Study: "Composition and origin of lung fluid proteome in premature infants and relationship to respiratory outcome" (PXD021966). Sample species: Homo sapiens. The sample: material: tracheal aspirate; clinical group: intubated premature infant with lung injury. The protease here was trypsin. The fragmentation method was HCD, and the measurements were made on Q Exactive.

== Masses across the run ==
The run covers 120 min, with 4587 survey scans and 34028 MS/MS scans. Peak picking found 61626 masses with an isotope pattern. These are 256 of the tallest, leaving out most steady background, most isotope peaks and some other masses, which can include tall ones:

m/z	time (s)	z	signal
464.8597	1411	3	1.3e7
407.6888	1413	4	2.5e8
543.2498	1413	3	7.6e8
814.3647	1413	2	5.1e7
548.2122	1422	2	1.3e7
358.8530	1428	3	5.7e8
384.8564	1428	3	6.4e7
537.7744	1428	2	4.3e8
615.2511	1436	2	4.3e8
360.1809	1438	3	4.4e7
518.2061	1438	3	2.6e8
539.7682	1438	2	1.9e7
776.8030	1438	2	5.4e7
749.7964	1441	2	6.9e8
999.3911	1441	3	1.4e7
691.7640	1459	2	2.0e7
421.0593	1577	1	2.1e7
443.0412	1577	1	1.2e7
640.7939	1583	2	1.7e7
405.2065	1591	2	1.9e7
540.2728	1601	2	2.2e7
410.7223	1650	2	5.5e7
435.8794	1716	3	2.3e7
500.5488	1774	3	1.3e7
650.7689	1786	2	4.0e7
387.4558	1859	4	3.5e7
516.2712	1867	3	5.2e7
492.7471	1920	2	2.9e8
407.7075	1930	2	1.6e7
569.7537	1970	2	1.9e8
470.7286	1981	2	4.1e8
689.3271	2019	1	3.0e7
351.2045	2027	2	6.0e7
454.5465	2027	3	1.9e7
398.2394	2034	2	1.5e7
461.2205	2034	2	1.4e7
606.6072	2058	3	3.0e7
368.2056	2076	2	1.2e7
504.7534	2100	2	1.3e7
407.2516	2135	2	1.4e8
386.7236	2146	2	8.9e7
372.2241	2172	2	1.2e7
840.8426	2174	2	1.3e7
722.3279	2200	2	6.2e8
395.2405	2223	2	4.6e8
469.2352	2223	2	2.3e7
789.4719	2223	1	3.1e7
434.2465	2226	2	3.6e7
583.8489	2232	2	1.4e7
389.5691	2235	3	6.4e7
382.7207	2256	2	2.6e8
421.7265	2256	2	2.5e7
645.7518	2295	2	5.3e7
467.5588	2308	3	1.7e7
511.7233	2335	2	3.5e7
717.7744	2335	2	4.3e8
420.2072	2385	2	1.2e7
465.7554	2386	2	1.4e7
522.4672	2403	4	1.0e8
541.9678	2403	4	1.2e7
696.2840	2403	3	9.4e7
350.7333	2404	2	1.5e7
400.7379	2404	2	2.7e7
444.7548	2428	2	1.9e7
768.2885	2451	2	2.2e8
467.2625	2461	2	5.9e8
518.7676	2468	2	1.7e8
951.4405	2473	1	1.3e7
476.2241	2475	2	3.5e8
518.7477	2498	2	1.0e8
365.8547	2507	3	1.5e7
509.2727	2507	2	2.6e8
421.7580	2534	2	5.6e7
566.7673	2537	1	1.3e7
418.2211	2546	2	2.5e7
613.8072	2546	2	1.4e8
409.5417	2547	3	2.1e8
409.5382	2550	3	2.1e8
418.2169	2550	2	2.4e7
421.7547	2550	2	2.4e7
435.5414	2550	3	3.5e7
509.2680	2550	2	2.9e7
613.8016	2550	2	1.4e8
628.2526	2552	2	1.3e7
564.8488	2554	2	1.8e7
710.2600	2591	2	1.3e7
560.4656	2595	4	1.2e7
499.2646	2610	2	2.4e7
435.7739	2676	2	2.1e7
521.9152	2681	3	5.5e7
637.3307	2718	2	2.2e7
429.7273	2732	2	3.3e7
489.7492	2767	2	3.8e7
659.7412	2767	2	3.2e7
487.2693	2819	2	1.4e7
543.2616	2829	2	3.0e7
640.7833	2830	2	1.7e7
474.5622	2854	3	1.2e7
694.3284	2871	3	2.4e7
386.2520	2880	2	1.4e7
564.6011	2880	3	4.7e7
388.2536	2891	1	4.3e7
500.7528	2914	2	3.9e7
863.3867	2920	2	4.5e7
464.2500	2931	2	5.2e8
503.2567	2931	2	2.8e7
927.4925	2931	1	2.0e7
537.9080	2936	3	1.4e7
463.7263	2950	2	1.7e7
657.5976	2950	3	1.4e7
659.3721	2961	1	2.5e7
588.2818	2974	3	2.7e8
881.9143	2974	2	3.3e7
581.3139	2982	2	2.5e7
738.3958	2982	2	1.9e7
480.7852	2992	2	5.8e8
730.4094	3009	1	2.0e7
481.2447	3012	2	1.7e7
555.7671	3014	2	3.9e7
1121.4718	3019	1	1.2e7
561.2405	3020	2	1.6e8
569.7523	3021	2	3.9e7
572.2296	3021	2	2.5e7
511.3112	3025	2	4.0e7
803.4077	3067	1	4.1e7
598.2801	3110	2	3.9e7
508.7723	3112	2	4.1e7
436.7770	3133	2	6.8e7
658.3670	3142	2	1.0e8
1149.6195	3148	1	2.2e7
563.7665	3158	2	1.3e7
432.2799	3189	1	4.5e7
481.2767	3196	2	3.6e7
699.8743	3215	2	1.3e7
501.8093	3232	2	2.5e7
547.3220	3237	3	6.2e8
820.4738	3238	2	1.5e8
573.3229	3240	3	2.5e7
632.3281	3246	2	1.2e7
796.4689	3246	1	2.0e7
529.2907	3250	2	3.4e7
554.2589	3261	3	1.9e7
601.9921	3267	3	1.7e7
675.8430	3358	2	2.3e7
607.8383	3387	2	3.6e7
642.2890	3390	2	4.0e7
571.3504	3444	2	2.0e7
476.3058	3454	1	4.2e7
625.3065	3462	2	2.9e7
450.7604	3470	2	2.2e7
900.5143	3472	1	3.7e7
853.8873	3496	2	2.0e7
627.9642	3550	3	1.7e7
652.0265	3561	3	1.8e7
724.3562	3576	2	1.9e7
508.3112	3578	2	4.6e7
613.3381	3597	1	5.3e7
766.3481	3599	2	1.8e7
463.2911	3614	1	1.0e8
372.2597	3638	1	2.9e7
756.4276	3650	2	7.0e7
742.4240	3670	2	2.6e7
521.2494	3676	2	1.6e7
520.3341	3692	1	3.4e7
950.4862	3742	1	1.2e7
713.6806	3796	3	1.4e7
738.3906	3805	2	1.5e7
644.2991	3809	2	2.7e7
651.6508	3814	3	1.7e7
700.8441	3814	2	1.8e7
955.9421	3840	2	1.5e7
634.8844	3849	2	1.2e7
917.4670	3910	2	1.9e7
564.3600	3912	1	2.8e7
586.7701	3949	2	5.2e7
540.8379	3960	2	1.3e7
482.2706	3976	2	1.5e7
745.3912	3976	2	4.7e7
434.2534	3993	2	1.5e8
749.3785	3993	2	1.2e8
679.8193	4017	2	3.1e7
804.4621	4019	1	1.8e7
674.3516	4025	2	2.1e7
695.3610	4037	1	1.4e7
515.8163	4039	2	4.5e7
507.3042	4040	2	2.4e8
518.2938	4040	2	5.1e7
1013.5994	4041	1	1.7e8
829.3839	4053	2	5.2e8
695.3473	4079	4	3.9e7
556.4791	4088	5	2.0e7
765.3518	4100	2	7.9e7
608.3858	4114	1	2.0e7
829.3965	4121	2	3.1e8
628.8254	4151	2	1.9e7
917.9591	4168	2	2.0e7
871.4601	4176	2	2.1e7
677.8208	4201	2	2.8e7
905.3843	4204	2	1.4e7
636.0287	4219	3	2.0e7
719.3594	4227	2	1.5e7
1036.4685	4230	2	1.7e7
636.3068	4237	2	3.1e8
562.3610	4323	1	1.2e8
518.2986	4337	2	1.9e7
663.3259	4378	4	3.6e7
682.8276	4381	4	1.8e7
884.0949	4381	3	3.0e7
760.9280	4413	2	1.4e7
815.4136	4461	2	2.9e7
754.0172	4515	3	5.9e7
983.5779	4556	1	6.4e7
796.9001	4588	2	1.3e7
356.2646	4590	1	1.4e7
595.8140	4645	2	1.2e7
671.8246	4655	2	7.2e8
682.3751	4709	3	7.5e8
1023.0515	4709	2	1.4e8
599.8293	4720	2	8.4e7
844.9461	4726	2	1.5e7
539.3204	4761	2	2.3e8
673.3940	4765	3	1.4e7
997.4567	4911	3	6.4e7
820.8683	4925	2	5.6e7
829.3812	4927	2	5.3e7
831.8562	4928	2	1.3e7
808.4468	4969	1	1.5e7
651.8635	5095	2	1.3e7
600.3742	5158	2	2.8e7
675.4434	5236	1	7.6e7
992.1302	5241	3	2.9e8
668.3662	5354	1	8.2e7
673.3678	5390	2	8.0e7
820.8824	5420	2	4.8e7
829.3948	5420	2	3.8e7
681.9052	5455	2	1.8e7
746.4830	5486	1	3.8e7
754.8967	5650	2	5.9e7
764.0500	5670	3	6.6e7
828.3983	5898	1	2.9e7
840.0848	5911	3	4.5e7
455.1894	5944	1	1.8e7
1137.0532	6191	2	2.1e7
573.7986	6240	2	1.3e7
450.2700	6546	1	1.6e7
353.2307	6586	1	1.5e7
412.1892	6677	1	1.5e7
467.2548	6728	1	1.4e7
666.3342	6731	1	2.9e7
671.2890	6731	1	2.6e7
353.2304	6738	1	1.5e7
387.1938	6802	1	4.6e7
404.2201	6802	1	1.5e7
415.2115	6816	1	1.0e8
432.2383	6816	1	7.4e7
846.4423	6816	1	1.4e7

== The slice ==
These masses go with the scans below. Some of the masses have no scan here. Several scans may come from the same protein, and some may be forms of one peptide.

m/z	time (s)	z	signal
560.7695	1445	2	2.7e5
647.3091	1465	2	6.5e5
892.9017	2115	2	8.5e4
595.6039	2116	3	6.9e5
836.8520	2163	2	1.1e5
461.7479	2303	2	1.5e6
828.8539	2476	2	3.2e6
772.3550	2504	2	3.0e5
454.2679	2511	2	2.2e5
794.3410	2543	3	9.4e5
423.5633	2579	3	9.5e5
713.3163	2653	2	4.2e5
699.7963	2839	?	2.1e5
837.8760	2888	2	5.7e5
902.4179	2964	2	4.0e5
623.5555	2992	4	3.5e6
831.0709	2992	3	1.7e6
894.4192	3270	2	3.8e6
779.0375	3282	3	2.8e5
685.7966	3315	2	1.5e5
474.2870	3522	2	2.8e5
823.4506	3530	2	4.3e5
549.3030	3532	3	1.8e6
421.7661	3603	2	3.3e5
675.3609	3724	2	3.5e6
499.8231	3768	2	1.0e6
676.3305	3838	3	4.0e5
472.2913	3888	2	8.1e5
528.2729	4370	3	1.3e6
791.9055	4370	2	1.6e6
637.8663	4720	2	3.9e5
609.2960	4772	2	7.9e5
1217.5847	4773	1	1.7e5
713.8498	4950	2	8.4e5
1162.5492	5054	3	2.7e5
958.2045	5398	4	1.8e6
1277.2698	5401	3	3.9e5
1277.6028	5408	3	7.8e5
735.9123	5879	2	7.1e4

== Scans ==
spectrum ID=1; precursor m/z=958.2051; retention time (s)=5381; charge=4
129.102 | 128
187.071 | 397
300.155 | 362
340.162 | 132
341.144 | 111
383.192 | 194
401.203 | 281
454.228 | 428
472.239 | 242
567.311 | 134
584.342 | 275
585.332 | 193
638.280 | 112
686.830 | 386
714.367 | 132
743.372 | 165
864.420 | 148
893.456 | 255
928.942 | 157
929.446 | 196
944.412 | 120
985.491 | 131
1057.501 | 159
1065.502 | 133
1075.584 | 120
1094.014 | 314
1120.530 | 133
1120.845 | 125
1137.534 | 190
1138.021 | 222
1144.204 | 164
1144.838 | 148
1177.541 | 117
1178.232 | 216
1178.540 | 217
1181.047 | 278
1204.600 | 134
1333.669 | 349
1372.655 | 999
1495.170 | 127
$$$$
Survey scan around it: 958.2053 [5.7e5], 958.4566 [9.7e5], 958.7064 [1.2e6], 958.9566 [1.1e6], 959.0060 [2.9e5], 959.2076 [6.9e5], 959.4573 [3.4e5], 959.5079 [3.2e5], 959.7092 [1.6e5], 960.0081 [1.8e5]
First choice: DALTAIEKPTGDEQSSGC(+57.02)LENQLPAFLEELC(+57.02)HEK [very strong]
Fragment assignments:
y1-H2O+	129.10
b2+	187.07
b3+	300.16
b4-H2O+	383.19
b4+	401.20
b5-H2O+	454.23
b5+	472.24
b6-H2O+	567.31
b6+	585.33
y11++	686.83
b7+	714.37
y12++	743.37
y14++	864.42
y15++	928.94
y33++++	929.45
y7+	944.41
y16++	985.49
y8+	1057.50
y17++	1065.50
y18++	1094.01
y19++	1137.53
y31+++	1177.54
y20++	1181.05
y11+	1372.66

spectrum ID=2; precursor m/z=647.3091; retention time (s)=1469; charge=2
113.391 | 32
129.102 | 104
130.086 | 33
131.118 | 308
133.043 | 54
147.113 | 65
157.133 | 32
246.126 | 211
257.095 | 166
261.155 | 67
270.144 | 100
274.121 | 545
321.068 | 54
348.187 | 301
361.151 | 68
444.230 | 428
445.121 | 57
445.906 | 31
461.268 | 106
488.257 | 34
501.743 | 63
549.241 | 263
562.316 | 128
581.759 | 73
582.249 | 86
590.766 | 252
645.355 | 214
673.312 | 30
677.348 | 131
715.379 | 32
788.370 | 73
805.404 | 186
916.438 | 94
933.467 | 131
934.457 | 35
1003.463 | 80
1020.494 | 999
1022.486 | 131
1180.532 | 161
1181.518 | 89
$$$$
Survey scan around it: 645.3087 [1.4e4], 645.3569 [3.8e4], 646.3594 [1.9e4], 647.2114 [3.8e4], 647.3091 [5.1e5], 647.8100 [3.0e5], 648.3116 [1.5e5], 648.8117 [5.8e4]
First choice: IC(+57.02)SQQDTLSNK [very strong]
Fragment assignments:
y1-H2O+	129.10
y1-NH3+	130.09
Imm-C(cam)	133.04
y1+	147.11
a2+	246.13
y2+	261.16
b2+	274.12
y3+	348.19
b3+	361.15
y4+	461.27
y9-H2O++	501.74
y5+	562.32
y10-H2O++	581.76
y10-NH3++	582.25
y10++	590.77
y6+	677.35
y7-NH3+	788.37
y7+	805.40
y8-NH3+	916.44
y8+	933.47
y9-NH3+	1003.46
y9+	1020.49
y10+	1180.53

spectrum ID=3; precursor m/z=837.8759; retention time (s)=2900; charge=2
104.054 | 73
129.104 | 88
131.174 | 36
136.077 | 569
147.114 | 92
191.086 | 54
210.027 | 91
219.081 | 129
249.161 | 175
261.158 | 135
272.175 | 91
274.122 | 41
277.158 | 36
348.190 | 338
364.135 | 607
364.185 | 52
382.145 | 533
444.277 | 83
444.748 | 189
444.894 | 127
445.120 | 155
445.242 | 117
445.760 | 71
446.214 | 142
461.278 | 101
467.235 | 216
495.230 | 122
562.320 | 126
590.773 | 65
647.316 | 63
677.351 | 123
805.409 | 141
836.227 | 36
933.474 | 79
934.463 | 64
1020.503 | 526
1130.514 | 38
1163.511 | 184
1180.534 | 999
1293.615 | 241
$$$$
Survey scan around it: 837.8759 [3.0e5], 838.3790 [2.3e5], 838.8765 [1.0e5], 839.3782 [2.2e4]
Compared with scan 2, this peptide measures about 381.13 Da heavier. The peaks in common include that scan's y4+, y5+, y6+, y7+, y8+, y9+, y10+ and y10++.
First choice: MSYIC(+57.02)SQQDTLSNK [very strong]
Fragment assignments:
Imm-M	104.05
y1-H2O+	129.10
Imm-Y	136.08
y1+	147.11
a2+	191.09
b2+	219.08
int. YI-CO	249.16
y2+	261.16
int. IC(+57.02)	274.12
int. YI	277.16
y3+	348.19
b3-H2O+	364.14
b3+	382.15
y4+	461.28
y8++	467.24
b4+	495.23
y5+	562.32
y10++	590.77
y11++	647.32
y6+	677.35
y7+	805.41
y8+	933.47
y9+	1020.50
y10-NH3+	1163.51
y10+	1180.53
y11+	1293.62

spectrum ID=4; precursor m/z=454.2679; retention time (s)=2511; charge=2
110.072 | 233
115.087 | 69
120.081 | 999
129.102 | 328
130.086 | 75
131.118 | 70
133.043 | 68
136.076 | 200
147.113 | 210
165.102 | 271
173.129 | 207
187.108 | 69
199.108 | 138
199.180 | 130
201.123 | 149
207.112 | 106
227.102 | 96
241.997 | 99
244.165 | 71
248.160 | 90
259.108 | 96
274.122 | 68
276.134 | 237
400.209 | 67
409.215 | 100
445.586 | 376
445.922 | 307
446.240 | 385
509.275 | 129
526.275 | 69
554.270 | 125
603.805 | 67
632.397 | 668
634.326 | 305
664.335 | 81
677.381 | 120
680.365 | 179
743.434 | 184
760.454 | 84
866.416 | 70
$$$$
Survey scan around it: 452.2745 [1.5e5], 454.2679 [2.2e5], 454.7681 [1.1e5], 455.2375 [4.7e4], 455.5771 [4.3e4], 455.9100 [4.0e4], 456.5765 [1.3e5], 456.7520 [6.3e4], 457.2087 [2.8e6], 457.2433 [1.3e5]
First choice: FQAITVTK [very strong]
Fragment assignments:
Imm-F	120.08
y1-H2O+	129.10
y1-NH3+	130.09
y1+	147.11
y2+	248.16
b2-NH3+	259.11
b2+	276.13
y6+	632.40
y7-NH3+	743.43
y7+	760.45

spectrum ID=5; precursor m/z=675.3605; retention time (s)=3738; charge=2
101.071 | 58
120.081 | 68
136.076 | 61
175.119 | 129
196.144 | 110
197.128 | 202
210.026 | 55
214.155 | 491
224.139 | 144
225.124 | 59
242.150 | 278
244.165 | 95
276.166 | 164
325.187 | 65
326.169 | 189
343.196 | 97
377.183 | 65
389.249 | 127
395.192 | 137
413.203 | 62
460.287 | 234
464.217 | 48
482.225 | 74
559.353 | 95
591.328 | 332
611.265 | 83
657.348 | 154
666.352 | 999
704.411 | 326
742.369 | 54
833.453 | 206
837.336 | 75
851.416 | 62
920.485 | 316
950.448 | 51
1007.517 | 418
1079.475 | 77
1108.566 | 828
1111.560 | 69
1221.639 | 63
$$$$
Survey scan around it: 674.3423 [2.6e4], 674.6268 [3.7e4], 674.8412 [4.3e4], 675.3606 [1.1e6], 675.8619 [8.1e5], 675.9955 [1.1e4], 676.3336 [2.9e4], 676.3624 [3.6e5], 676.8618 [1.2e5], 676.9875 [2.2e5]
First choice: QLTSSELMAITR [very strong]
Fragment assignments:
a1+	101.07
y1+	175.12
a2+	214.16
b2-H2O+	224.14
b2-NH3+	225.12
b2+	242.15
y2+	276.17
b3-H2O+	325.19
b3-NH3+	326.17
b3+	343.20
y3+	389.25
b4-NH3+	413.20
y4+	460.29
y5+	591.33
precursor-H2O++	666.35
y6+	704.41
y7+	833.45
y8+	920.49
y9+	1007.52
y10+	1108.57
y11+	1221.64

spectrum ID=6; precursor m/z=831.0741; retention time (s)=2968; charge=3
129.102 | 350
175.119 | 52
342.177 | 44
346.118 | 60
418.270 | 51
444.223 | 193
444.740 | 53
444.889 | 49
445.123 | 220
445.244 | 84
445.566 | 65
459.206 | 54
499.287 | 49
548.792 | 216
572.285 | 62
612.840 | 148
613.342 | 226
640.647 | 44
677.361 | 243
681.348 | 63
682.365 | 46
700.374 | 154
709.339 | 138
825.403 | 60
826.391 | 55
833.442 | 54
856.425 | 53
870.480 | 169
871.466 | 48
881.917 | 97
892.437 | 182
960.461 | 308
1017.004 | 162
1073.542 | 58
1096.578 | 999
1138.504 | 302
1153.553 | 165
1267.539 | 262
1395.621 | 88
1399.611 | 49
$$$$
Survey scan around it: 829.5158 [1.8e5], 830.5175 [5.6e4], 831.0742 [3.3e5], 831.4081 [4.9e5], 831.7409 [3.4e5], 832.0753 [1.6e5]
First choice: GQC(+57.02)IIHAENDEKPEGLSPNLNR [very strong]
Fragment assignments:
y1+	175.12
y6-NH3++	342.18
b3+	346.12
b4+	459.21
y10++	548.79
b5+	572.29
y11++	612.84
y5+	613.34
y12++	677.36
a6+	681.35
y6-H2O+	682.37
y6+	700.37
b6+	709.34
precursor-NH3+++	825.40
y15++	856.43
y8+	870.48
y17++	960.46
y18++	1017.00
y19++	1073.54
y10+	1096.58
b10+	1138.50
y20++	1153.55
b11+	1267.54
b12+	1395.62

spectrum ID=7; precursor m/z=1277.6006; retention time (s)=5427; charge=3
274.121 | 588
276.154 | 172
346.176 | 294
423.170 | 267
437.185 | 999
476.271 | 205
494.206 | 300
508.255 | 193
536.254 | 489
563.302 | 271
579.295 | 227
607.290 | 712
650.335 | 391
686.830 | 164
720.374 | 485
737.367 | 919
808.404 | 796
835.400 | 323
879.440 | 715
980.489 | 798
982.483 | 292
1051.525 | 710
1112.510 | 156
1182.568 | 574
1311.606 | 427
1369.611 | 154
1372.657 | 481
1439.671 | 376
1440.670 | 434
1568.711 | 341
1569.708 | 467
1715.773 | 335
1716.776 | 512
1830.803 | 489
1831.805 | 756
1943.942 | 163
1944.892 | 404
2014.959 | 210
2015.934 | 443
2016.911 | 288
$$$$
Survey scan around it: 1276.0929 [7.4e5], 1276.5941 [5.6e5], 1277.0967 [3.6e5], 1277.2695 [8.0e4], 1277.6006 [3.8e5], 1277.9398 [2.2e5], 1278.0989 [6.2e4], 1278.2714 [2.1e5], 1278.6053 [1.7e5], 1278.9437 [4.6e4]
First choice: DALTAIEKPTGDEQSSGC(+57.02)LEN(+0.98)QLPAFLEELC(+57.02)HEK [very weak]; else DALTAIEKPTGDEQSSGC(+57.02)LENQLPAFLEELC(+57.02)HEK isolated at M+1 [very weak]; else DALTAIEKPTGDEQ(+0.98)SSGC(+57.02)LENQLPAFLEELC(+57.02)HEK [very weak]
Fragment assignments, assuming the first:
y2+	276.15
y11++	686.83
y11+	1372.66
y30++	1715.77

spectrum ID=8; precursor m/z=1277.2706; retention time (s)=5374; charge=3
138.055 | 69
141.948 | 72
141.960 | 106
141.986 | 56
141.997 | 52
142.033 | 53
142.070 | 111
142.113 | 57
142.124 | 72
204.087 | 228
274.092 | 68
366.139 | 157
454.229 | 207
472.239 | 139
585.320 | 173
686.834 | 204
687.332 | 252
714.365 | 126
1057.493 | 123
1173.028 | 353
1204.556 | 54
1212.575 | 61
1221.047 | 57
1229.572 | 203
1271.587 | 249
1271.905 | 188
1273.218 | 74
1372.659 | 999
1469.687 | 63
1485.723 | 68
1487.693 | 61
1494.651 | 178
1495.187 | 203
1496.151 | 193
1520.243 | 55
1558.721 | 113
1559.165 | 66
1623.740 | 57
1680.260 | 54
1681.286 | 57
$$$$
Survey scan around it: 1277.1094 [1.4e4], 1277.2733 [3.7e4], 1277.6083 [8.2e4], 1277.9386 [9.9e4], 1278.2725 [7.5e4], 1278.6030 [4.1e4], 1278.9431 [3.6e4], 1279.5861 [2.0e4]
The same neutral mass as scan 1, in a different charge state and at about the same time. The peaks in common include that scan's b5+, b6+, b7+, y8+, y11+ and y11++.
First choice: DALTAIEKPTGDEQSSGC(+57.02)LENQLPAFLEELC(+57.02)HEK [strong]
Fragment assignments:
b5-H2O+	454.23
b5+	472.24
b6+	585.32
y11++	686.83
int. PAFLEE	687.33
b7+	714.37
y8+	1057.49
b22++	1173.03
y9+	1204.56
b23-NH3++	1221.05
b23++	1229.57
precursor-NH3+++	1271.59
y11+	1372.66
b14+	1469.69
y12+	1485.72
y26++	1494.65
y27++	1558.72

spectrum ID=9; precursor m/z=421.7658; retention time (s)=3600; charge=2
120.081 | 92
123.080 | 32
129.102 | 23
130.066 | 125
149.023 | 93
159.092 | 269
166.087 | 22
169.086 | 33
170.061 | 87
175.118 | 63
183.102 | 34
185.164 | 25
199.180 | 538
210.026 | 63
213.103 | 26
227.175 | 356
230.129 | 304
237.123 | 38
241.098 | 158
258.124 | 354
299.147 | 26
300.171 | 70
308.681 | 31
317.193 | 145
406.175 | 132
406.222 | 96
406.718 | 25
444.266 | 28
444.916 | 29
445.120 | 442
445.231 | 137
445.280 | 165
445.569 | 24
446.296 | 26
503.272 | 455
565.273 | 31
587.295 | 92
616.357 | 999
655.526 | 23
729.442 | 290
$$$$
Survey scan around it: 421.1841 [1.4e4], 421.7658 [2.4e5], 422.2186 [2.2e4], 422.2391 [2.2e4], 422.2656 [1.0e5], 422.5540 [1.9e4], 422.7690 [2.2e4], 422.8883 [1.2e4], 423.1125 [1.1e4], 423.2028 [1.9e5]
First choice: ILLWAAR [very strong]
Fragment assignments:
Imm-W	159.09
y1+	175.12
a2+	199.18
b2+	227.18
int. WA-CO	230.13
int. WA	258.12
int. LW	300.17
y5++	308.68
y3+	317.19
y4+	503.27
y5+	616.36
y6+	729.44

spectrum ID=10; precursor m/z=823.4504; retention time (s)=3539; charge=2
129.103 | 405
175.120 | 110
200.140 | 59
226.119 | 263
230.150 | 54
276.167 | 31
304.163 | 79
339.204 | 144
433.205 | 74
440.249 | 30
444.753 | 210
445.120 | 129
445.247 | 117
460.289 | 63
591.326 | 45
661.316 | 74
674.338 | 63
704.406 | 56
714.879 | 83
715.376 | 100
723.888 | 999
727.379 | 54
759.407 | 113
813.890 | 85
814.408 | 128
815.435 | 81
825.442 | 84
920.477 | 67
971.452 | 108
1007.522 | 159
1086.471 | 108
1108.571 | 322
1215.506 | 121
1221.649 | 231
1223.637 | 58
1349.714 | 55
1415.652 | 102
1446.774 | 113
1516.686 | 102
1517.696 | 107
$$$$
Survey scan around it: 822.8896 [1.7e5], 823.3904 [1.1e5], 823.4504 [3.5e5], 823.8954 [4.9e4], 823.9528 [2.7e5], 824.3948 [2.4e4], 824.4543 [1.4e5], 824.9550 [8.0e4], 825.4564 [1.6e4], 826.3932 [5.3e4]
Relative to scan 5, this peptide measures about 296.18 Da heavier. Recurring here: that scan's y1+, y2+, y4+, y5+, y6+, y9+, y10+ and y11+.
First choice: KAPQLTSSELMAITR [very strong]
Fragment assignments:
y1+	175.12
b2+	200.14
int. PQ	226.12
y2+	276.17
int. PQL	339.20
int. PQLT	440.25
y4+	460.29
y5+	591.33
y6+	704.41
y13-H2O++	714.88
y13-NH3++	715.38
y13++	723.89
y14++	759.41
y9+	1007.52
y10+	1108.57
y11+	1221.65
y12+	1349.71
y13+	1446.77

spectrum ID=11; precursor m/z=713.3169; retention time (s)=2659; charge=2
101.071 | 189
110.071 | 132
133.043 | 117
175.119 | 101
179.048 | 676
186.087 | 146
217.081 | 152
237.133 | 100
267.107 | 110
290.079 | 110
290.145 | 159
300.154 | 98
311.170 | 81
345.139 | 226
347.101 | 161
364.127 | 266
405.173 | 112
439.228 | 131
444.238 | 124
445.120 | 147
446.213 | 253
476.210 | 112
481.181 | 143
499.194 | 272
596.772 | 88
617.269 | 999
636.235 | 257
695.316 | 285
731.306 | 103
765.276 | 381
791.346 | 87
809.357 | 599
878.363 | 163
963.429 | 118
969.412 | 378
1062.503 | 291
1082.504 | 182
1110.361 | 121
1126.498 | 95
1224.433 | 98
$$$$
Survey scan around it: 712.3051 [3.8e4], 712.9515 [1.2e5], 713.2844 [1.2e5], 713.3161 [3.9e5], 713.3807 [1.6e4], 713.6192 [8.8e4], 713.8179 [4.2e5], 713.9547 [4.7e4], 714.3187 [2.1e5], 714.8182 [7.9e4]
First choice: HEMTPVNPGVGQC(+57.02) [very strong]
Fragment assignments:
Imm-Q	101.07
Imm-H	110.07
Imm-C(cam)	133.04
y1+	179.05
int. GQ	186.09
b2+	267.11
y2-NH3+	290.08
int. PVN	311.17
y3-NH3+	347.10
y3+	364.13
int. PGVGQ	439.23
b4-H2O+	481.18
b4+	499.19
y6+	617.27
b6+	695.32
y7+	731.31
b7-H2O+	791.35
b7+	809.36
b9+	963.43
b10+	1062.50

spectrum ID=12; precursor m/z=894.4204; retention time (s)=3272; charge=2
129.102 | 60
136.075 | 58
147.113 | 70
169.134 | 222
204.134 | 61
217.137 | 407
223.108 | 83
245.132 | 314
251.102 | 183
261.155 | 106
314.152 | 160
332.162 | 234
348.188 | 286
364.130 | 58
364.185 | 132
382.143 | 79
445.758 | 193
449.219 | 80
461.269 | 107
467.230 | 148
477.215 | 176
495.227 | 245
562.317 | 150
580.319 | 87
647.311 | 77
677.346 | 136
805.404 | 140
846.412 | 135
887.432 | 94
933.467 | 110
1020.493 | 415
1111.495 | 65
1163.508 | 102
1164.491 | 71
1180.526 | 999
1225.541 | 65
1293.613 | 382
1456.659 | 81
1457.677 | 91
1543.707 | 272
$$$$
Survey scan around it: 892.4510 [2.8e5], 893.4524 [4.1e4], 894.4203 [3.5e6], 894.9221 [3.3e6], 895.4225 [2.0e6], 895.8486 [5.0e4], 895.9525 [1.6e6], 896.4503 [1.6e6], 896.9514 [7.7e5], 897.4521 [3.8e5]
Against scan 3, this peptide measures about 113.09 Da heavier. The peaks in common include that scan's y6+, y7+, y8+, y8++, y9+, y10+, y11+ and y11++. Shifted by that mass: scan 3's b2+ to 332.16 (b3+ here), b3+ to 495.23 (b4+ here).
First choice: IMSYIC(+57.02)SQQDTLSNK [very strong]
Fragment assignments:
y1-H2O+	129.10
Imm-Y	136.08
y1+	147.11
a2+	217.14
int. SY-CO	223.11
b2+	245.13
int. SY	251.10
y2+	261.16
b3-H2O+	314.15
b3+	332.16
y3+	348.19
int. MSY-H2O	364.13
int. SYI	364.19
int. MSY	382.14
y4+	461.27
y8++	467.23
b4-H2O+	477.22
b4+	495.23
y5+	562.32
y11++	647.31
y6+	677.35
y7+	805.40
y8+	933.47
y9+	1020.49
b9+	1111.50
y10-NH3+	1163.51
y10+	1180.53
y11+	1293.61
y12+	1456.66
y13+	1543.71

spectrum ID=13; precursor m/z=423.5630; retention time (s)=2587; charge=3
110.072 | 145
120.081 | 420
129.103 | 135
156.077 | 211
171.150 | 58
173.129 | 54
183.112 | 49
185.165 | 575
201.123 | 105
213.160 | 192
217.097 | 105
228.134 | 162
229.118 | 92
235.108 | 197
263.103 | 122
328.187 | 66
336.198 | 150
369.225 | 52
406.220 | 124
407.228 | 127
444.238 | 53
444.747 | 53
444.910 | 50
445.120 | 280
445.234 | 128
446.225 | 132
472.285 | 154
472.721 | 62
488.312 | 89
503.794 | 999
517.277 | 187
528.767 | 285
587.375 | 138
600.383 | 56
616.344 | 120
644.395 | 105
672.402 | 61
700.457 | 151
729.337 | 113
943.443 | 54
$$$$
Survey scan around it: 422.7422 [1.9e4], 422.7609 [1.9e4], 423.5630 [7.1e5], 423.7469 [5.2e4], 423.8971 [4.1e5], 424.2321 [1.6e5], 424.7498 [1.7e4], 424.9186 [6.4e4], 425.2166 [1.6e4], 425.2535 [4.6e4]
First choice: LVLDVAHVHEH [moderate]
Fragment assignments:
Imm-H	110.07
y1+	156.08
a2+	185.17
b2+	213.16
int. VLD	328.19
int. AHVH	445.23
y9++	528.77
y8+	943.44

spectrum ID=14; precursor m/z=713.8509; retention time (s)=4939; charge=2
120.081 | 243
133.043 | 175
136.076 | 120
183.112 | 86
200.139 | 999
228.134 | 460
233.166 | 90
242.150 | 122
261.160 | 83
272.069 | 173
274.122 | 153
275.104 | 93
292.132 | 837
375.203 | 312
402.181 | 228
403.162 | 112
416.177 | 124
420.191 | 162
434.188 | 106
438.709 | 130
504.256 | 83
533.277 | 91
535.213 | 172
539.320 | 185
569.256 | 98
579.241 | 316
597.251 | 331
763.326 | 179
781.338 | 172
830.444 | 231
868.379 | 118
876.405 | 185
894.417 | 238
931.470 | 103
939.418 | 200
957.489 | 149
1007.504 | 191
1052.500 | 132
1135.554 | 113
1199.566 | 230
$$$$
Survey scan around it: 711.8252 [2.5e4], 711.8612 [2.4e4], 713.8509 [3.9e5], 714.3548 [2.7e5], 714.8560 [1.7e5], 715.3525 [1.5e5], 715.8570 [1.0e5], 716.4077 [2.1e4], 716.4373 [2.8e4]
First choice: NIFLASFVHEYS [very strong]
Fragment assignments:
Imm-F	120.08
Imm-Y	136.08
a2+	200.14
b2+	228.13
int. IF-CO	233.17
int. IF	261.16
b3+	375.20
y4+	535.21
y7+	868.38
y8+	939.42
y9+	1052.50
y10+	1199.57

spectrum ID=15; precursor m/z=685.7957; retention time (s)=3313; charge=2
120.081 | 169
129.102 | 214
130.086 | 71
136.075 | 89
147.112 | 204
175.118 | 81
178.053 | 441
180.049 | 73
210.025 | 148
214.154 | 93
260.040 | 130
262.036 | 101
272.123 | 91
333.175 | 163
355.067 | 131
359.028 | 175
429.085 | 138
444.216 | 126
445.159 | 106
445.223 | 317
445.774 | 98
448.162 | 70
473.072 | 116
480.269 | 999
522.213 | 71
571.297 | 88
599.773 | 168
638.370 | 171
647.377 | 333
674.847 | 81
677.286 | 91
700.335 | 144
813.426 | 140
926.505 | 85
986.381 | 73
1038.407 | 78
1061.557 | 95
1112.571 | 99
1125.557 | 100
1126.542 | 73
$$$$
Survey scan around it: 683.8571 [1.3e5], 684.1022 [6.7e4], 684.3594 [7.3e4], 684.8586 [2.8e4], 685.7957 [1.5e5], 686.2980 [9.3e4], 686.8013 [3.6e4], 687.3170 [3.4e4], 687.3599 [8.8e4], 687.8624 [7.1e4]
First choice: GDVLDC(+57.02)LQDGEK and a sodium ion in place of a proton (+21.982 Da), position not fixed by the fragments [strong]
Fragment assignments:
y1-H2O+	129.10
y1-NH3+	130.09
y1+	147.11
b3+	272.12
y3+	333.18
b5+	522.21
y10++	599.77
precursor-NH3++	677.29
y8+	986.38
b9+	1038.41

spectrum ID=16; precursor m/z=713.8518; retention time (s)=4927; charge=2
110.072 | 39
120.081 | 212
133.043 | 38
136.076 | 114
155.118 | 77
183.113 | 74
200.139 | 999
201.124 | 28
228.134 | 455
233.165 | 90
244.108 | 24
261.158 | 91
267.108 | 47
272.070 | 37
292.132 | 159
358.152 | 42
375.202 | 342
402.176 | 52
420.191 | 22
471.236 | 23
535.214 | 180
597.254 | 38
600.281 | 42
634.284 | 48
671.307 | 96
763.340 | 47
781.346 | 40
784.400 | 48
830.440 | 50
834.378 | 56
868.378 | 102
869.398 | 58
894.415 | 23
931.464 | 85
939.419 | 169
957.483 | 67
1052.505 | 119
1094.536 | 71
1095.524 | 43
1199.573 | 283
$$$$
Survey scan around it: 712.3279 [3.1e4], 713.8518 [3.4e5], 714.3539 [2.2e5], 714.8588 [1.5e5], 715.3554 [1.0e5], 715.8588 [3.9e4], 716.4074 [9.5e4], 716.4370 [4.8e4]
The same precursor as scan 14 and at about the same time. The peaks in common include scan 14's b2+, b3+, y4+, y7+, y8+, y9+ and y10+.
First choice: NIFLASFVHEYS [very strong]
Fragment assignments:
Imm-H	110.07
Imm-F	120.08
Imm-Y	136.08
a2+	200.14
b2+	228.13
int. IF-CO	233.17
int. IF	261.16
int. HE	267.11
b3+	375.20
int. SFVH	471.24
y4+	535.21
y5+	634.28
y6-H2O+	763.34
y6+	781.35
y7+	868.38
y8+	939.42
y9+	1052.51
y10+	1199.57

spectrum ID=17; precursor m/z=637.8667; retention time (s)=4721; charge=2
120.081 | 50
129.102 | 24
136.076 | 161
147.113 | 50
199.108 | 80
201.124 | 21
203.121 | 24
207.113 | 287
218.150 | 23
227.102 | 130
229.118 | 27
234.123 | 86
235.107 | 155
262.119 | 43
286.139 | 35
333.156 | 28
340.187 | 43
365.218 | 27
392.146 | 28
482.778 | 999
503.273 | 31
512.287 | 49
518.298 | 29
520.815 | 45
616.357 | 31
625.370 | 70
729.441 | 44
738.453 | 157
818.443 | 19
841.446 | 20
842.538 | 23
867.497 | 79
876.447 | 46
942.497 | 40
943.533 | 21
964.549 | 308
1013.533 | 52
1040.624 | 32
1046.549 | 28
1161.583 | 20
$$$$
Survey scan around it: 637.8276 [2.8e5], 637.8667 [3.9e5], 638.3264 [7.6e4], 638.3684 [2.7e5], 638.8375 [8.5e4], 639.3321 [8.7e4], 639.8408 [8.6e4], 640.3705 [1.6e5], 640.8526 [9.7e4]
Compared with scan 9, the neutral mass is about 432.20 Da heavier. Shared peaks include scan 9's y4+, y5+ and y6+.
First choice: YAPTILLWAAR [strong]
Fragment assignments:
Imm-Y	136.08
a2+	207.11
b2+	235.11
y4+	503.27
y9++	520.82
y5+	616.36
y6+	729.44
y9+	1040.62

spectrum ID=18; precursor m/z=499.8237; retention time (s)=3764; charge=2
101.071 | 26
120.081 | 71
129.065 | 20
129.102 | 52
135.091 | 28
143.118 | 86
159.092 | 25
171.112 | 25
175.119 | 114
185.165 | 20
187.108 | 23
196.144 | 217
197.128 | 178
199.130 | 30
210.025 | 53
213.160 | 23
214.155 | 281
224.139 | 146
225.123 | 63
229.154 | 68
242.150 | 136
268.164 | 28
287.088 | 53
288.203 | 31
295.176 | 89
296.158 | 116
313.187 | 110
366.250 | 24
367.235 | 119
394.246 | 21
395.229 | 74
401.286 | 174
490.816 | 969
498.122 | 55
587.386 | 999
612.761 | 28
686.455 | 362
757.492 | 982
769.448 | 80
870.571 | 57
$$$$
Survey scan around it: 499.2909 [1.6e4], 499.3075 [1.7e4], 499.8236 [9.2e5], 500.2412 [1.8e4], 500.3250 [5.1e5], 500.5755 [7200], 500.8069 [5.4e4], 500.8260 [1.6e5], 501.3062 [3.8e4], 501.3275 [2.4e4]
First choice: QLAVSVILR [very strong]
Fragment assignments:
a1+	101.07
int. AV-CO	143.12
int. AV	171.11
y1+	175.12
int. VI-CO	185.17
int. VS	187.11
int. VI	213.16
a2+	214.16
b2-H2O+	224.14
b2-NH3+	225.12
b2+	242.15
y2+	288.20
b3-H2O+	295.18
b3-NH3+	296.16
b3+	313.19
b4-H2O+	394.25
b4-NH3+	395.23
y3+	401.29
precursor-H2O++	490.82
y5+	587.39
y6+	686.46
y7+	757.49
y8+	870.57

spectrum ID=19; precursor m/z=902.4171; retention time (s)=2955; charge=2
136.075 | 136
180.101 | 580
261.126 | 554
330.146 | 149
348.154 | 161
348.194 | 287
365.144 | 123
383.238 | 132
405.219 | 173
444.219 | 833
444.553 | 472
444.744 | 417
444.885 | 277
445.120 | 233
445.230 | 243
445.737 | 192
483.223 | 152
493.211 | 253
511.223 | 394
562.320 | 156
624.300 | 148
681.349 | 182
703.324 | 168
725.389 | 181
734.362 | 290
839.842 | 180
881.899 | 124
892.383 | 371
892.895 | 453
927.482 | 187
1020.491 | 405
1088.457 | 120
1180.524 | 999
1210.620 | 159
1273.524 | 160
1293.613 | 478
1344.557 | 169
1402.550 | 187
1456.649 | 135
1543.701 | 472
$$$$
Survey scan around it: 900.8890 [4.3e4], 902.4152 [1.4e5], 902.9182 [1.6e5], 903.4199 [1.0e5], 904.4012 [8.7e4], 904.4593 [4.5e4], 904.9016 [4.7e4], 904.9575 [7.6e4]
Against scan 12, the neutral mass is about 15.99 Da heavier. Shared peaks include that scan's y3+, y5+, y9+, y10+ and y11+. Shifted by that mass: that scan's b2+ to 261.13, b3+ to 348.15, b4+ to 511.22.
First choice: IM(+15.99)SYIC(+57.02)SQQDTLSNK [very strong]
Fragment assignments:
Imm-Y	136.08
b2+	261.13
b3-H2O+	330.15
b3+	348.15
y3+	348.19
b4-H2O+	493.21
b4+	511.22
y5+	562.32
b5+	624.30
y9+	1020.49
y10+	1180.52
y11+	1293.61
b12+	1456.65
b13+	1543.70

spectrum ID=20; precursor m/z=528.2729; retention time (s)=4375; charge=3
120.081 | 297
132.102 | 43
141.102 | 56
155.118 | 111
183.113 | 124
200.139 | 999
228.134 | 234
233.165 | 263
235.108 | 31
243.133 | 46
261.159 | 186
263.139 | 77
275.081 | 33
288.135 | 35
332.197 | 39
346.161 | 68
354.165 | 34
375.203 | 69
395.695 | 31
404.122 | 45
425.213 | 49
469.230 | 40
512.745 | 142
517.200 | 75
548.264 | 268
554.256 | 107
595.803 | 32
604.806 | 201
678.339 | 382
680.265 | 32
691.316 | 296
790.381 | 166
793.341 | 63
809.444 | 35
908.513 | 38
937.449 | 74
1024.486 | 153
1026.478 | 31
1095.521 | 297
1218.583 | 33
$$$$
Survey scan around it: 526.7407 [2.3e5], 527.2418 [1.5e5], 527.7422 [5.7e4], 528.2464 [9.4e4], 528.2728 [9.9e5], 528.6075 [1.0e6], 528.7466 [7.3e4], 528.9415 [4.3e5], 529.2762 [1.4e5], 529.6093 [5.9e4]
Compared with scan 16, the neutral mass is about 156.11 Da heavier. Shared peaks include scan 16's b2+ and b3+. Shifted by that mass: that scan's y4+ to 691.32 (y5+ here), y5+ to 790.38 (y6+ here), y6+ to 937.45 (y7+ here), y7+ to 1024.49 (y8+ here), y8+ to 1095.52 (y9+ here).
First choice: NIFLASFVHEYSR [very strong]
Fragment assignments:
Imm-F	120.08
a2+	200.14
b2+	228.13
int. IF-CO	233.17
int. SF	235.11
int. IF	261.16
int. FLA	332.20
y5++	346.16
b3+	375.20
y6++	395.70
y3+	425.21
y7++	469.23
y8++	512.75
int. HEYS	517.20
y9++	548.26
y4+	554.26
y10-H2O++	595.80
y10++	604.81
y11++	678.34
y5+	691.32
y6+	790.38
y7+	937.45
y8+	1024.49
y9+	1095.52

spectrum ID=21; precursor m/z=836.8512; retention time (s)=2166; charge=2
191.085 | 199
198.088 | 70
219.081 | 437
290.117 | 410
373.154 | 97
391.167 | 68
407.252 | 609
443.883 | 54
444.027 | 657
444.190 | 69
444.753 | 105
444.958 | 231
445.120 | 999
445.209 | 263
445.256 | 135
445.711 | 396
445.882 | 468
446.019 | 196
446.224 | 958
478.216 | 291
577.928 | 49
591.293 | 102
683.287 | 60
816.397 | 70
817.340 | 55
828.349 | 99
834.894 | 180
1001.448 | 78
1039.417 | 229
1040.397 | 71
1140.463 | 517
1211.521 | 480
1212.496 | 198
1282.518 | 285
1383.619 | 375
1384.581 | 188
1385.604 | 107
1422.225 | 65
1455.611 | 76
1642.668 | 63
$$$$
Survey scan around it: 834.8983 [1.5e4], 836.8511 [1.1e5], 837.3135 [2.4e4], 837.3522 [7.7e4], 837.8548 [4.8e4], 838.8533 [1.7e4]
First choice: M(+15.99)AATAATC(+57.02)C(+57.02)QLSEDK [very strong]
Fragment assignments:
a2+	191.09
b2+	219.08
b3+	290.12
b4-H2O+	373.15
b4+	391.17
b5-H2O+	444.19
y4+	478.22
y5+	591.29
y12-H2O++	683.29
precursor-NH3++	828.35
y8+	1039.42
y9+	1140.46
y10+	1211.52
b12+	1282.52

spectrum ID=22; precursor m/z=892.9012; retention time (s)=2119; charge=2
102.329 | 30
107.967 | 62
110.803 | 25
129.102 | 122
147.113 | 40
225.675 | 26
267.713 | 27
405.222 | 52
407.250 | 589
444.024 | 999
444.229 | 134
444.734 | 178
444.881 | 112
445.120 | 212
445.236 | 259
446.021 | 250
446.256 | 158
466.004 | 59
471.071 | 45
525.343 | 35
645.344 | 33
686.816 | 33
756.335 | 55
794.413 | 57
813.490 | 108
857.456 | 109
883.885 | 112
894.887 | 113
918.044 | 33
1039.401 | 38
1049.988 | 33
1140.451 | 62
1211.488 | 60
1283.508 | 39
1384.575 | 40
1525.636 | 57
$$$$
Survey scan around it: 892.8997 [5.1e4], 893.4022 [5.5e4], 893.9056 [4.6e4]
First choice: KMAATAATC(+57.02)C(+57.02)QLSEDK [strong]
Fragment assignments:
y1-H2O+	129.10
y1+	147.11
b7+	645.34
precursor-H2O++	883.89
y8+	1039.40
y9+	1140.45
y10+	1211.49
y14+	1525.64

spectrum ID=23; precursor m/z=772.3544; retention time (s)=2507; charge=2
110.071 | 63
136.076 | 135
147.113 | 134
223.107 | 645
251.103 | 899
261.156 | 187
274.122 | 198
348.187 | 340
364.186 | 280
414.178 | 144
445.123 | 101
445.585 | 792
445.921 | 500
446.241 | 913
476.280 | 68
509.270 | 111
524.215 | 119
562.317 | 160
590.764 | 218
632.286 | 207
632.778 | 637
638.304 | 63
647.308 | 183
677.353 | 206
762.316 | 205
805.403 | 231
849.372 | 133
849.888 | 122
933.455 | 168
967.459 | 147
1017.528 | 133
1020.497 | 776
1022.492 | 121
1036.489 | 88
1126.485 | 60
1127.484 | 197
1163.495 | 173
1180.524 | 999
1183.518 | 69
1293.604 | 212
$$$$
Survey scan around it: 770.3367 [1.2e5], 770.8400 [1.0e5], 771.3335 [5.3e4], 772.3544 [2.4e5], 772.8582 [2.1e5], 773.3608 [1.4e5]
Against scan 3, this peptide measures about 131.04 Da lighter. Recurring here: that scan's y6+, y7+, y8+, y9+, y10+, y10++, y11+ and y11++. Moved by the same mass: that scan's b3+ to 251.10 (b2+ here), b4+ to 364.19 (b3+ here).
First choice: SYIC(+57.02)SQQDTLSNK [very strong]
Fragment assignments:
Imm-Y	136.08
y1+	147.11
a2+	223.11
b2+	251.10
y2+	261.16
int. IC(+57.02)	274.12
y3+	348.19
b3+	364.19
b4+	524.22
y5+	562.32
y10++	590.76
y11-H2O++	638.30
y11++	647.31
y6+	677.35
y7+	805.40
y8+	933.46
y9+	1020.50
y10-NH3+	1163.50
y10+	1180.52
y11+	1293.60

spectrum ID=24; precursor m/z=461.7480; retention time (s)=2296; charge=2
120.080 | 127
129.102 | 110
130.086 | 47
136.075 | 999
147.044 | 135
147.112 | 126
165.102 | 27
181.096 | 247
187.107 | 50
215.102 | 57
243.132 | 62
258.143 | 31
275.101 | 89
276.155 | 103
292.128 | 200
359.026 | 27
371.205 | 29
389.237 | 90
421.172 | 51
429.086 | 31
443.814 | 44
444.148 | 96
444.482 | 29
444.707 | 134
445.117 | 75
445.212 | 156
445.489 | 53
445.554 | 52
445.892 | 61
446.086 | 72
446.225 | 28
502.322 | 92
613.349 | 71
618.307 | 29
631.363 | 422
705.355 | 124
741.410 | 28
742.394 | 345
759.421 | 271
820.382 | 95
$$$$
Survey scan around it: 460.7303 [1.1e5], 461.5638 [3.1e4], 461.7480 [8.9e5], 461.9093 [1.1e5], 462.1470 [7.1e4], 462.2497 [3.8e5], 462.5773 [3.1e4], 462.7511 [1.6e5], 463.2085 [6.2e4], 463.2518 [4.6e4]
First choice: YQELLEK [very strong]
Fragment assignments:
y1-H2O+	129.10
y1-NH3+	130.09
Imm-Y	136.08
y1+	147.11
int. EL	243.13
y2-H2O+	258.14
b2-NH3+	275.10
y2+	276.16
b2+	292.13
y6-H2O++	371.21
y3+	389.24
b3+	421.17
y4+	502.32
y5-H2O+	613.35
y5+	631.36
y6-H2O+	741.41
y6-NH3+	742.39
y6+	759.42

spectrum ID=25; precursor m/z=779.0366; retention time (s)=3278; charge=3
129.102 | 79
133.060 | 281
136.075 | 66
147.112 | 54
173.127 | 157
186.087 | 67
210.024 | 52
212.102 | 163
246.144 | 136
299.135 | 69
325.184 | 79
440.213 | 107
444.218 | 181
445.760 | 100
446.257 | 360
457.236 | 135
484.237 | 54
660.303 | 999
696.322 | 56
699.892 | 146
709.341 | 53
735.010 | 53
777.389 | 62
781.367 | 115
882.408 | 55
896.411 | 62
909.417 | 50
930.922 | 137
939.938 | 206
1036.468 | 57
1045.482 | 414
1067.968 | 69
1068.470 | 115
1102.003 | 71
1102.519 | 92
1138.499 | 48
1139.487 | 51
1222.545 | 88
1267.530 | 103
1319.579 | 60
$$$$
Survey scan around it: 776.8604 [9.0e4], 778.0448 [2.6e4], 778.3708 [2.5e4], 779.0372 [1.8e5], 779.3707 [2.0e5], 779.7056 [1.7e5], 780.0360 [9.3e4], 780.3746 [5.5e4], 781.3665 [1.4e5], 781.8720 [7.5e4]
Relative to scan 6, this peptide measures about 156.11 Da lighter. Shared peaks include scan 6's b6+, b10+ and b11+. Moved by the same mass, divided by the ion's charge: that scan's y5+ to 457.24 (y4+ here), y17++ to 882.41 (y16++ here).
First choice: GQC(+57.02)IIHAENDEKPEGLSPNLN [very strong]
Fragment assignments:
y1+	133.06
b2+	186.09
y2+	246.14
int. SPN	299.14
int. PNL	325.18
y4-NH3+	440.21
y4+	457.24
int. EKPE	484.24
b6+	709.34
y16++	882.41
b16++	896.41
b8+	909.42
b17-H2O++	930.92
b17++	939.94
b19-H2O++	1036.47
b19++	1045.48
b10+	1138.50
b11+	1267.53

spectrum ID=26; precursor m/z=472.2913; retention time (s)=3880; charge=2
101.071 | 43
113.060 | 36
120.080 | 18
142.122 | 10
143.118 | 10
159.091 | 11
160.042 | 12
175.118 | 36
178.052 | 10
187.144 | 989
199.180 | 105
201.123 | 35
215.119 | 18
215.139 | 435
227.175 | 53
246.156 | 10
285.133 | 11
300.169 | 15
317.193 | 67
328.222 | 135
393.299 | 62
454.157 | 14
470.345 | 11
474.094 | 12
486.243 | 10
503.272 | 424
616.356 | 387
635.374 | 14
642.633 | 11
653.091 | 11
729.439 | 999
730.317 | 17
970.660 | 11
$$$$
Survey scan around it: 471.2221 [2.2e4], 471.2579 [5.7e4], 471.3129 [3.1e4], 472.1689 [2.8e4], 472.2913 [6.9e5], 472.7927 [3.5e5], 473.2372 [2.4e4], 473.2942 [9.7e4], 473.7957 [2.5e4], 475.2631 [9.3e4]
Relative to scan 9, the neutral mass is about 101.05 Da heavier. The peaks in common include that scan's y1+, y3+, y4+, y5+ and y6+. Moved by the same mass: scan 9's b2+ to 328.22 (b3+ here).
First choice: TILLWAAR [very strong]
Fragment assignments:
Imm-W	159.09
y1+	175.12
a2+	187.14
int. IL-CO	199.18
b2+	215.14
int. IL	227.18
y2+	246.16
y3-NH3+	300.17
y3+	317.19
b3+	328.22
y4-NH3+	486.24
y4+	503.27
y5+	616.36
y6+	729.44

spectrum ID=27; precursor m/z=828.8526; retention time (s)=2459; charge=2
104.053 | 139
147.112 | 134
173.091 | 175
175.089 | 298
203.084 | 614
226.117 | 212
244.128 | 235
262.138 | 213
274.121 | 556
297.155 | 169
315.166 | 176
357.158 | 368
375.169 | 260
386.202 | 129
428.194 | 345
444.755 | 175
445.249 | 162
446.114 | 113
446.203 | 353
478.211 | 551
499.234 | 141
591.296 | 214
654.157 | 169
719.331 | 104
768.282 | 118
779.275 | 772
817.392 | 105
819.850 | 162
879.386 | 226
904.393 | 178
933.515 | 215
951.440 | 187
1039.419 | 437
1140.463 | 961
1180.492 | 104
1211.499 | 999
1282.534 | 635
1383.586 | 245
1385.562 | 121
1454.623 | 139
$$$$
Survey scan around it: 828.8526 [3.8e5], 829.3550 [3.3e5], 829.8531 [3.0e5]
Against scan 21, this peptide measures about 16.00 Da lighter. Recurring here: scan 21's y4+, y5+, y8+, y9+ and y10+. Shifted by that mass: that scan's b2+ to 203.08, b3+ to 274.12, b4+ to 375.17.
First choice: MAATAATC(+57.02)C(+57.02)QLSEDK [very strong]
Fragment assignments:
Imm-M	104.05
y1+	147.11
int. AT	173.09
a2+	175.09
b2+	203.08
y2-H2O+	244.13
y2+	262.14
b3+	274.12
int. AATA	315.17
b4-H2O+	357.16
b4+	375.17
b5-H2O+	428.19
b5+	446.20
y4+	478.21
b6-H2O+	499.23
y5+	591.30
precursor-H2O++	819.85
y7+	879.39
y8+	1039.42
y9+	1140.46
y10+	1211.50
y11+	1282.53
y12+	1383.59
y13+	1454.62

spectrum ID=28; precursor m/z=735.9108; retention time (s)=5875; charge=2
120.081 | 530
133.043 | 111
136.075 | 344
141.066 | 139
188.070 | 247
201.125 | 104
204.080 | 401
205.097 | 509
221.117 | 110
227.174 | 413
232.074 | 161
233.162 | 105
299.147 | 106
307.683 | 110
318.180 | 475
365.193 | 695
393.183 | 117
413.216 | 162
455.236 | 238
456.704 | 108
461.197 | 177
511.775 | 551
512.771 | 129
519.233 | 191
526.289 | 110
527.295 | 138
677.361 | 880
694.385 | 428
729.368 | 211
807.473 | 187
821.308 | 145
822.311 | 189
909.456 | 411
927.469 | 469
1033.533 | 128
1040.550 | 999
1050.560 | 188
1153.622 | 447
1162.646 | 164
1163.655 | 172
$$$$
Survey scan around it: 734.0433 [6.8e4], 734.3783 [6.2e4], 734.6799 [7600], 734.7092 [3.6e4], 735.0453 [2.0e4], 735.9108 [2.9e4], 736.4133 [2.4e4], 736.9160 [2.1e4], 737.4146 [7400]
First choice: HPFLYAPTILLW [strong]
Fragment assignments:
Imm-F	120.08
Imm-Y	136.08
y1+	205.10
int. IL	227.17
y2+	318.18
b8-H2O++	455.24
b9-H2O++	511.78
b6+	729.37
b8-H2O+	909.46
b8+	927.47
b9+	1040.55

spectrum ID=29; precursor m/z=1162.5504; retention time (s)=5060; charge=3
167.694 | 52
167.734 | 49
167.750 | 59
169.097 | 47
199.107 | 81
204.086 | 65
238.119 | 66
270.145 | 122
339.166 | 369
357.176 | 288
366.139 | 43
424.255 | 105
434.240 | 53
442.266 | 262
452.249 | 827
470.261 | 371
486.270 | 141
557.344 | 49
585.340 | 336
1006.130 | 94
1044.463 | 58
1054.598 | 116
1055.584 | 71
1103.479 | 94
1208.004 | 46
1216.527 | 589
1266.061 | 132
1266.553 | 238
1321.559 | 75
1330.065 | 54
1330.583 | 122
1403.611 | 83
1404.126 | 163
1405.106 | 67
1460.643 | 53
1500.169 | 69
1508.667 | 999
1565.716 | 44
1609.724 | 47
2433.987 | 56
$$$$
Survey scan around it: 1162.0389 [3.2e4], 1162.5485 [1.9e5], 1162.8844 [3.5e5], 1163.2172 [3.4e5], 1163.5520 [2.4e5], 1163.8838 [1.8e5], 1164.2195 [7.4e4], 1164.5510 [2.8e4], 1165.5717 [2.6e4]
First choice: TPASIPLFQVPEPVTSC(+57.02)EAYEEDRETFMNK [strong]
Fragment assignments:
int. PA	169.10
b2+	199.11
b3+	270.15
b4-H2O+	339.17
b4+	357.18
a5+	442.27
b5-H2O+	452.25
b5+	470.26
int. PLFQ	486.27
int. PLFQV	585.34
b10+	1054.60
y18++	1103.48
y20-NH3++	1208.00
y20++	1216.53
y21++	1266.06
y21++ isotope	1266.55
y22-NH3++	1321.56
y22++	1330.07
y23++	1403.61
y25-NH3++	1500.17
y25++	1508.67

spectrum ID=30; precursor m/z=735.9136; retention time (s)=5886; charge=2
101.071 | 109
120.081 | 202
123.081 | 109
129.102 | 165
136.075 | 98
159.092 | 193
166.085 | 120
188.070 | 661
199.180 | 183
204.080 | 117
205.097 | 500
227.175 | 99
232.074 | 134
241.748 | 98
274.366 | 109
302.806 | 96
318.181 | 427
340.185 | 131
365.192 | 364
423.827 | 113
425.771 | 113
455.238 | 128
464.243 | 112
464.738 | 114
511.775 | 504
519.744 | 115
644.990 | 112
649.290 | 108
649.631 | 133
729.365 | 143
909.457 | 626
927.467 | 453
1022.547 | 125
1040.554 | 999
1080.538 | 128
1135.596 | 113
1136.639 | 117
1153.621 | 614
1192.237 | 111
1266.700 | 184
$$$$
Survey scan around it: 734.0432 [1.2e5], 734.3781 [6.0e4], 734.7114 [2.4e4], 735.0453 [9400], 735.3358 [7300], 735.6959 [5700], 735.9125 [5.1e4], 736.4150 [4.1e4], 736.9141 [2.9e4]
The same precursor as scan 28 and at about the same time. Recurring here: scan 28's b6+, b8+, b9+, y1+ and y2+.
First choice: HPFLYAPTILLW [moderate]
Fragment assignments:
Imm-F	120.08
Imm-Y	136.08
Imm-W	159.09
int. IL-CO	199.18
y1+	205.10
int. IL	227.18
y2+	318.18
b6++	365.19
b8-H2O++	455.24
b8++	464.24
b9-H2O++	511.78
b6+	729.37
b8-H2O+	909.46
b8+	927.47
b9-H2O+	1022.55
b9+	1040.55
b10+	1153.62
b11+	1266.70

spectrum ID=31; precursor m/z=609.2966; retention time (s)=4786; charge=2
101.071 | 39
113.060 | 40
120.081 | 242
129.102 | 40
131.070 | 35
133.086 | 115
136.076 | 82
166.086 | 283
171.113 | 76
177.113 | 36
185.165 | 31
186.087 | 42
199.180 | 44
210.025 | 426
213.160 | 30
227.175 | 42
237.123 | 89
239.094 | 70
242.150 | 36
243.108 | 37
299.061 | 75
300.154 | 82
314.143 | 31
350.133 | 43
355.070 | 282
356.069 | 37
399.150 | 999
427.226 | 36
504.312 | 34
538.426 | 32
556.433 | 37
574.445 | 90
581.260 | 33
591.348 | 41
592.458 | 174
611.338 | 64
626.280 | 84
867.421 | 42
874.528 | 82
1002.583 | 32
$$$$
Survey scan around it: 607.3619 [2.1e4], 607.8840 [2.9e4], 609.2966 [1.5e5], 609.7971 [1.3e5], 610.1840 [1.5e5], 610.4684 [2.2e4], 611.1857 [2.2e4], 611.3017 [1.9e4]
First choice: LGEYYLQNAF [very strong]
Fragment assignments:
Imm-Q	101.07
Imm-F	120.08
Imm-Y	136.08
y1+	166.09
b2+	171.11
y2+	237.12
b3+	300.15
int. QNA	314.14
int. GEY	350.13
b5+	626.28
b7+	867.42

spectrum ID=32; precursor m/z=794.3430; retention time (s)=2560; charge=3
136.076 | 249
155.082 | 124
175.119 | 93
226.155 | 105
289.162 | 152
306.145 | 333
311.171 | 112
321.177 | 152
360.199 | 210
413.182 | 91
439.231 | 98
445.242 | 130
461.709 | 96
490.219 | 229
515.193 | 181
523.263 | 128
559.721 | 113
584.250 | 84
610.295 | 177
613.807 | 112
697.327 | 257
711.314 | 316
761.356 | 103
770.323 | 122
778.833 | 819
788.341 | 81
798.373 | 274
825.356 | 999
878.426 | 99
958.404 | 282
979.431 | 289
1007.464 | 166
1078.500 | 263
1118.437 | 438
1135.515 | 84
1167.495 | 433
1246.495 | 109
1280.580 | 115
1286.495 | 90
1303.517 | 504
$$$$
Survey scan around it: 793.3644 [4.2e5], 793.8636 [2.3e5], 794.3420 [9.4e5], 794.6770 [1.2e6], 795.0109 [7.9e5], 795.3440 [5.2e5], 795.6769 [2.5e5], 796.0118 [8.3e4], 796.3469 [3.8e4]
First choice: HEM(+15.99)TPVNPGVGQC(+57.02)C(+57.02)TSSYANR [very strong]
Fragment assignments:
Imm-Y	136.08
int. PG	155.08
y1+	175.12
y2+	289.16
int. PVN	311.17
y3+	360.20
b7++	413.18
int. PGVGQ	439.23
b8++	461.71
b9++	490.22
b4+	515.19
y4+	523.26
y9++	559.72
y5+	610.30
y6+	697.33
b6+	711.31
b7-CH4SO+	761.36
y14-NH3++	770.32
y14++	778.83
precursor-H2O+++	788.34
y7+	798.37
b7+	825.36
y8+	958.40
b9+	979.43
b10+	1078.50
y9+	1118.44
b11+	1135.52
y10+	1246.50
y11-NH3+	1286.50
y11+	1303.52

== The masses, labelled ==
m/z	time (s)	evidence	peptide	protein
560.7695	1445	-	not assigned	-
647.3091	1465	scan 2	IC(+57.02)SQQDTLSNK	AFP
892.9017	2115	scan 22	KMAATAATC(+57.02)C(+57.02)QLSEDK	AFP
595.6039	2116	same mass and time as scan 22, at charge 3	KMAATAATC(+57.02)C(+57.02)QLSEDK	AFP
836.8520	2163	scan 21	M(+15.99)AATAATC(+57.02)C(+57.02)QLSEDK	AFP
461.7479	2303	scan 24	YQELLEK	AFP
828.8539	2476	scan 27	MAATAATC(+57.02)C(+57.02)QLSEDK	AFP
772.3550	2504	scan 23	SYIC(+57.02)SQQDTLSNK	AFP
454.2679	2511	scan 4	FQAITVTK	AFP
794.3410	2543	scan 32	HEM(+15.99)TPVNPGVGQC(+57.02)C(+57.02)TSSYANR	AFP
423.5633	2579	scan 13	LVLDVAHVHEH (uncertain)	AFP, if the peptide is right
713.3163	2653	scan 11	HEMTPVNPGVGQC(+57.02)	AFP
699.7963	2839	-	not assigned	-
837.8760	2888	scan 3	MSYIC(+57.02)SQQDTLSNK	AFP
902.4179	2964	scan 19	IM(+15.99)SYIC(+57.02)SQQDTLSNK	AFP
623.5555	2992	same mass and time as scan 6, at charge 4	GQC(+57.02)IIHAENDEKPEGLSPNLNR	AFP
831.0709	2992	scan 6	GQC(+57.02)IIHAENDEKPEGLSPNLNR	AFP
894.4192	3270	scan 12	IMSYIC(+57.02)SQQDTLSNK	AFP
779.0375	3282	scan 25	GQC(+57.02)IIHAENDEKPEGLSPNLN	AFP
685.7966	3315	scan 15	GDVLDC(+57.02)LQDGEK with a sodium ion in place of a proton (+21.982 Da) (unlocalised)	AFP
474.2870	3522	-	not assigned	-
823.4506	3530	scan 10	KAPQLTSSELMAITR	AFP
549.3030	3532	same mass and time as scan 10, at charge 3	KAPQLTSSELMAITR	AFP
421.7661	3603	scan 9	ILLWAAR	AFP
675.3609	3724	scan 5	QLTSSELMAITR	AFP
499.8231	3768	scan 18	QLAVSVILR	AFP
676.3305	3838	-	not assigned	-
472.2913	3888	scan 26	TILLWAAR	AFP
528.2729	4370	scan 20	NIFLASFVHEYSR	AFP
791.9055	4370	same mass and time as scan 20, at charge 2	NIFLASFVHEYSR	AFP
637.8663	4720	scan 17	YAPTILLWAAR	AFP
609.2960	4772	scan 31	LGEYYLQNAF	AFP
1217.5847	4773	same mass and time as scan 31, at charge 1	LGEYYLQNAF	AFP
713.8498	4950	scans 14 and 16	NIFLASFVHEYS	AFP
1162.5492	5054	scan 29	TPASIPLFQVPEPVTSC(+57.02)EAYEEDRETFMNK	AFP
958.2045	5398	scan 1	DALTAIEKPTGDEQSSGC(+57.02)LENQLPAFLEELC(+57.02)HEK	AFP
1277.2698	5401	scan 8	DALTAIEKPTGDEQSSGC(+57.02)LENQLPAFLEELC(+57.02)HEK	AFP
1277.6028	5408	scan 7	DALTAIEKPTGDEQSSGC(+57.02)LEN(+0.98)QLPAFLEELC(+57.02)HEK (only a guess)	AFP, if the peptide is right
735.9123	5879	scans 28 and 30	HPFLYAPTILLW	AFP

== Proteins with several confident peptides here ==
- Scans 1, 2, 3, 4, 5, 6, 8, 9, 10, 11, 12, 14, 15, 16, 17, 18, 19, 20, 21, 22, 23, 24, 25, 26, 27, 28, 29, 31 and 32: 25 peptides of Alpha-fetoprotein (AFP, P02771). These scans cover residues 69-102, 132-161, 170-184, 235-242, 272-298, 311-332, 348-360, 364-372, 377-383, 422-431, 438-468 and 488-508 of its 609 residues. Scans 7, 13 and 30 may belong here too.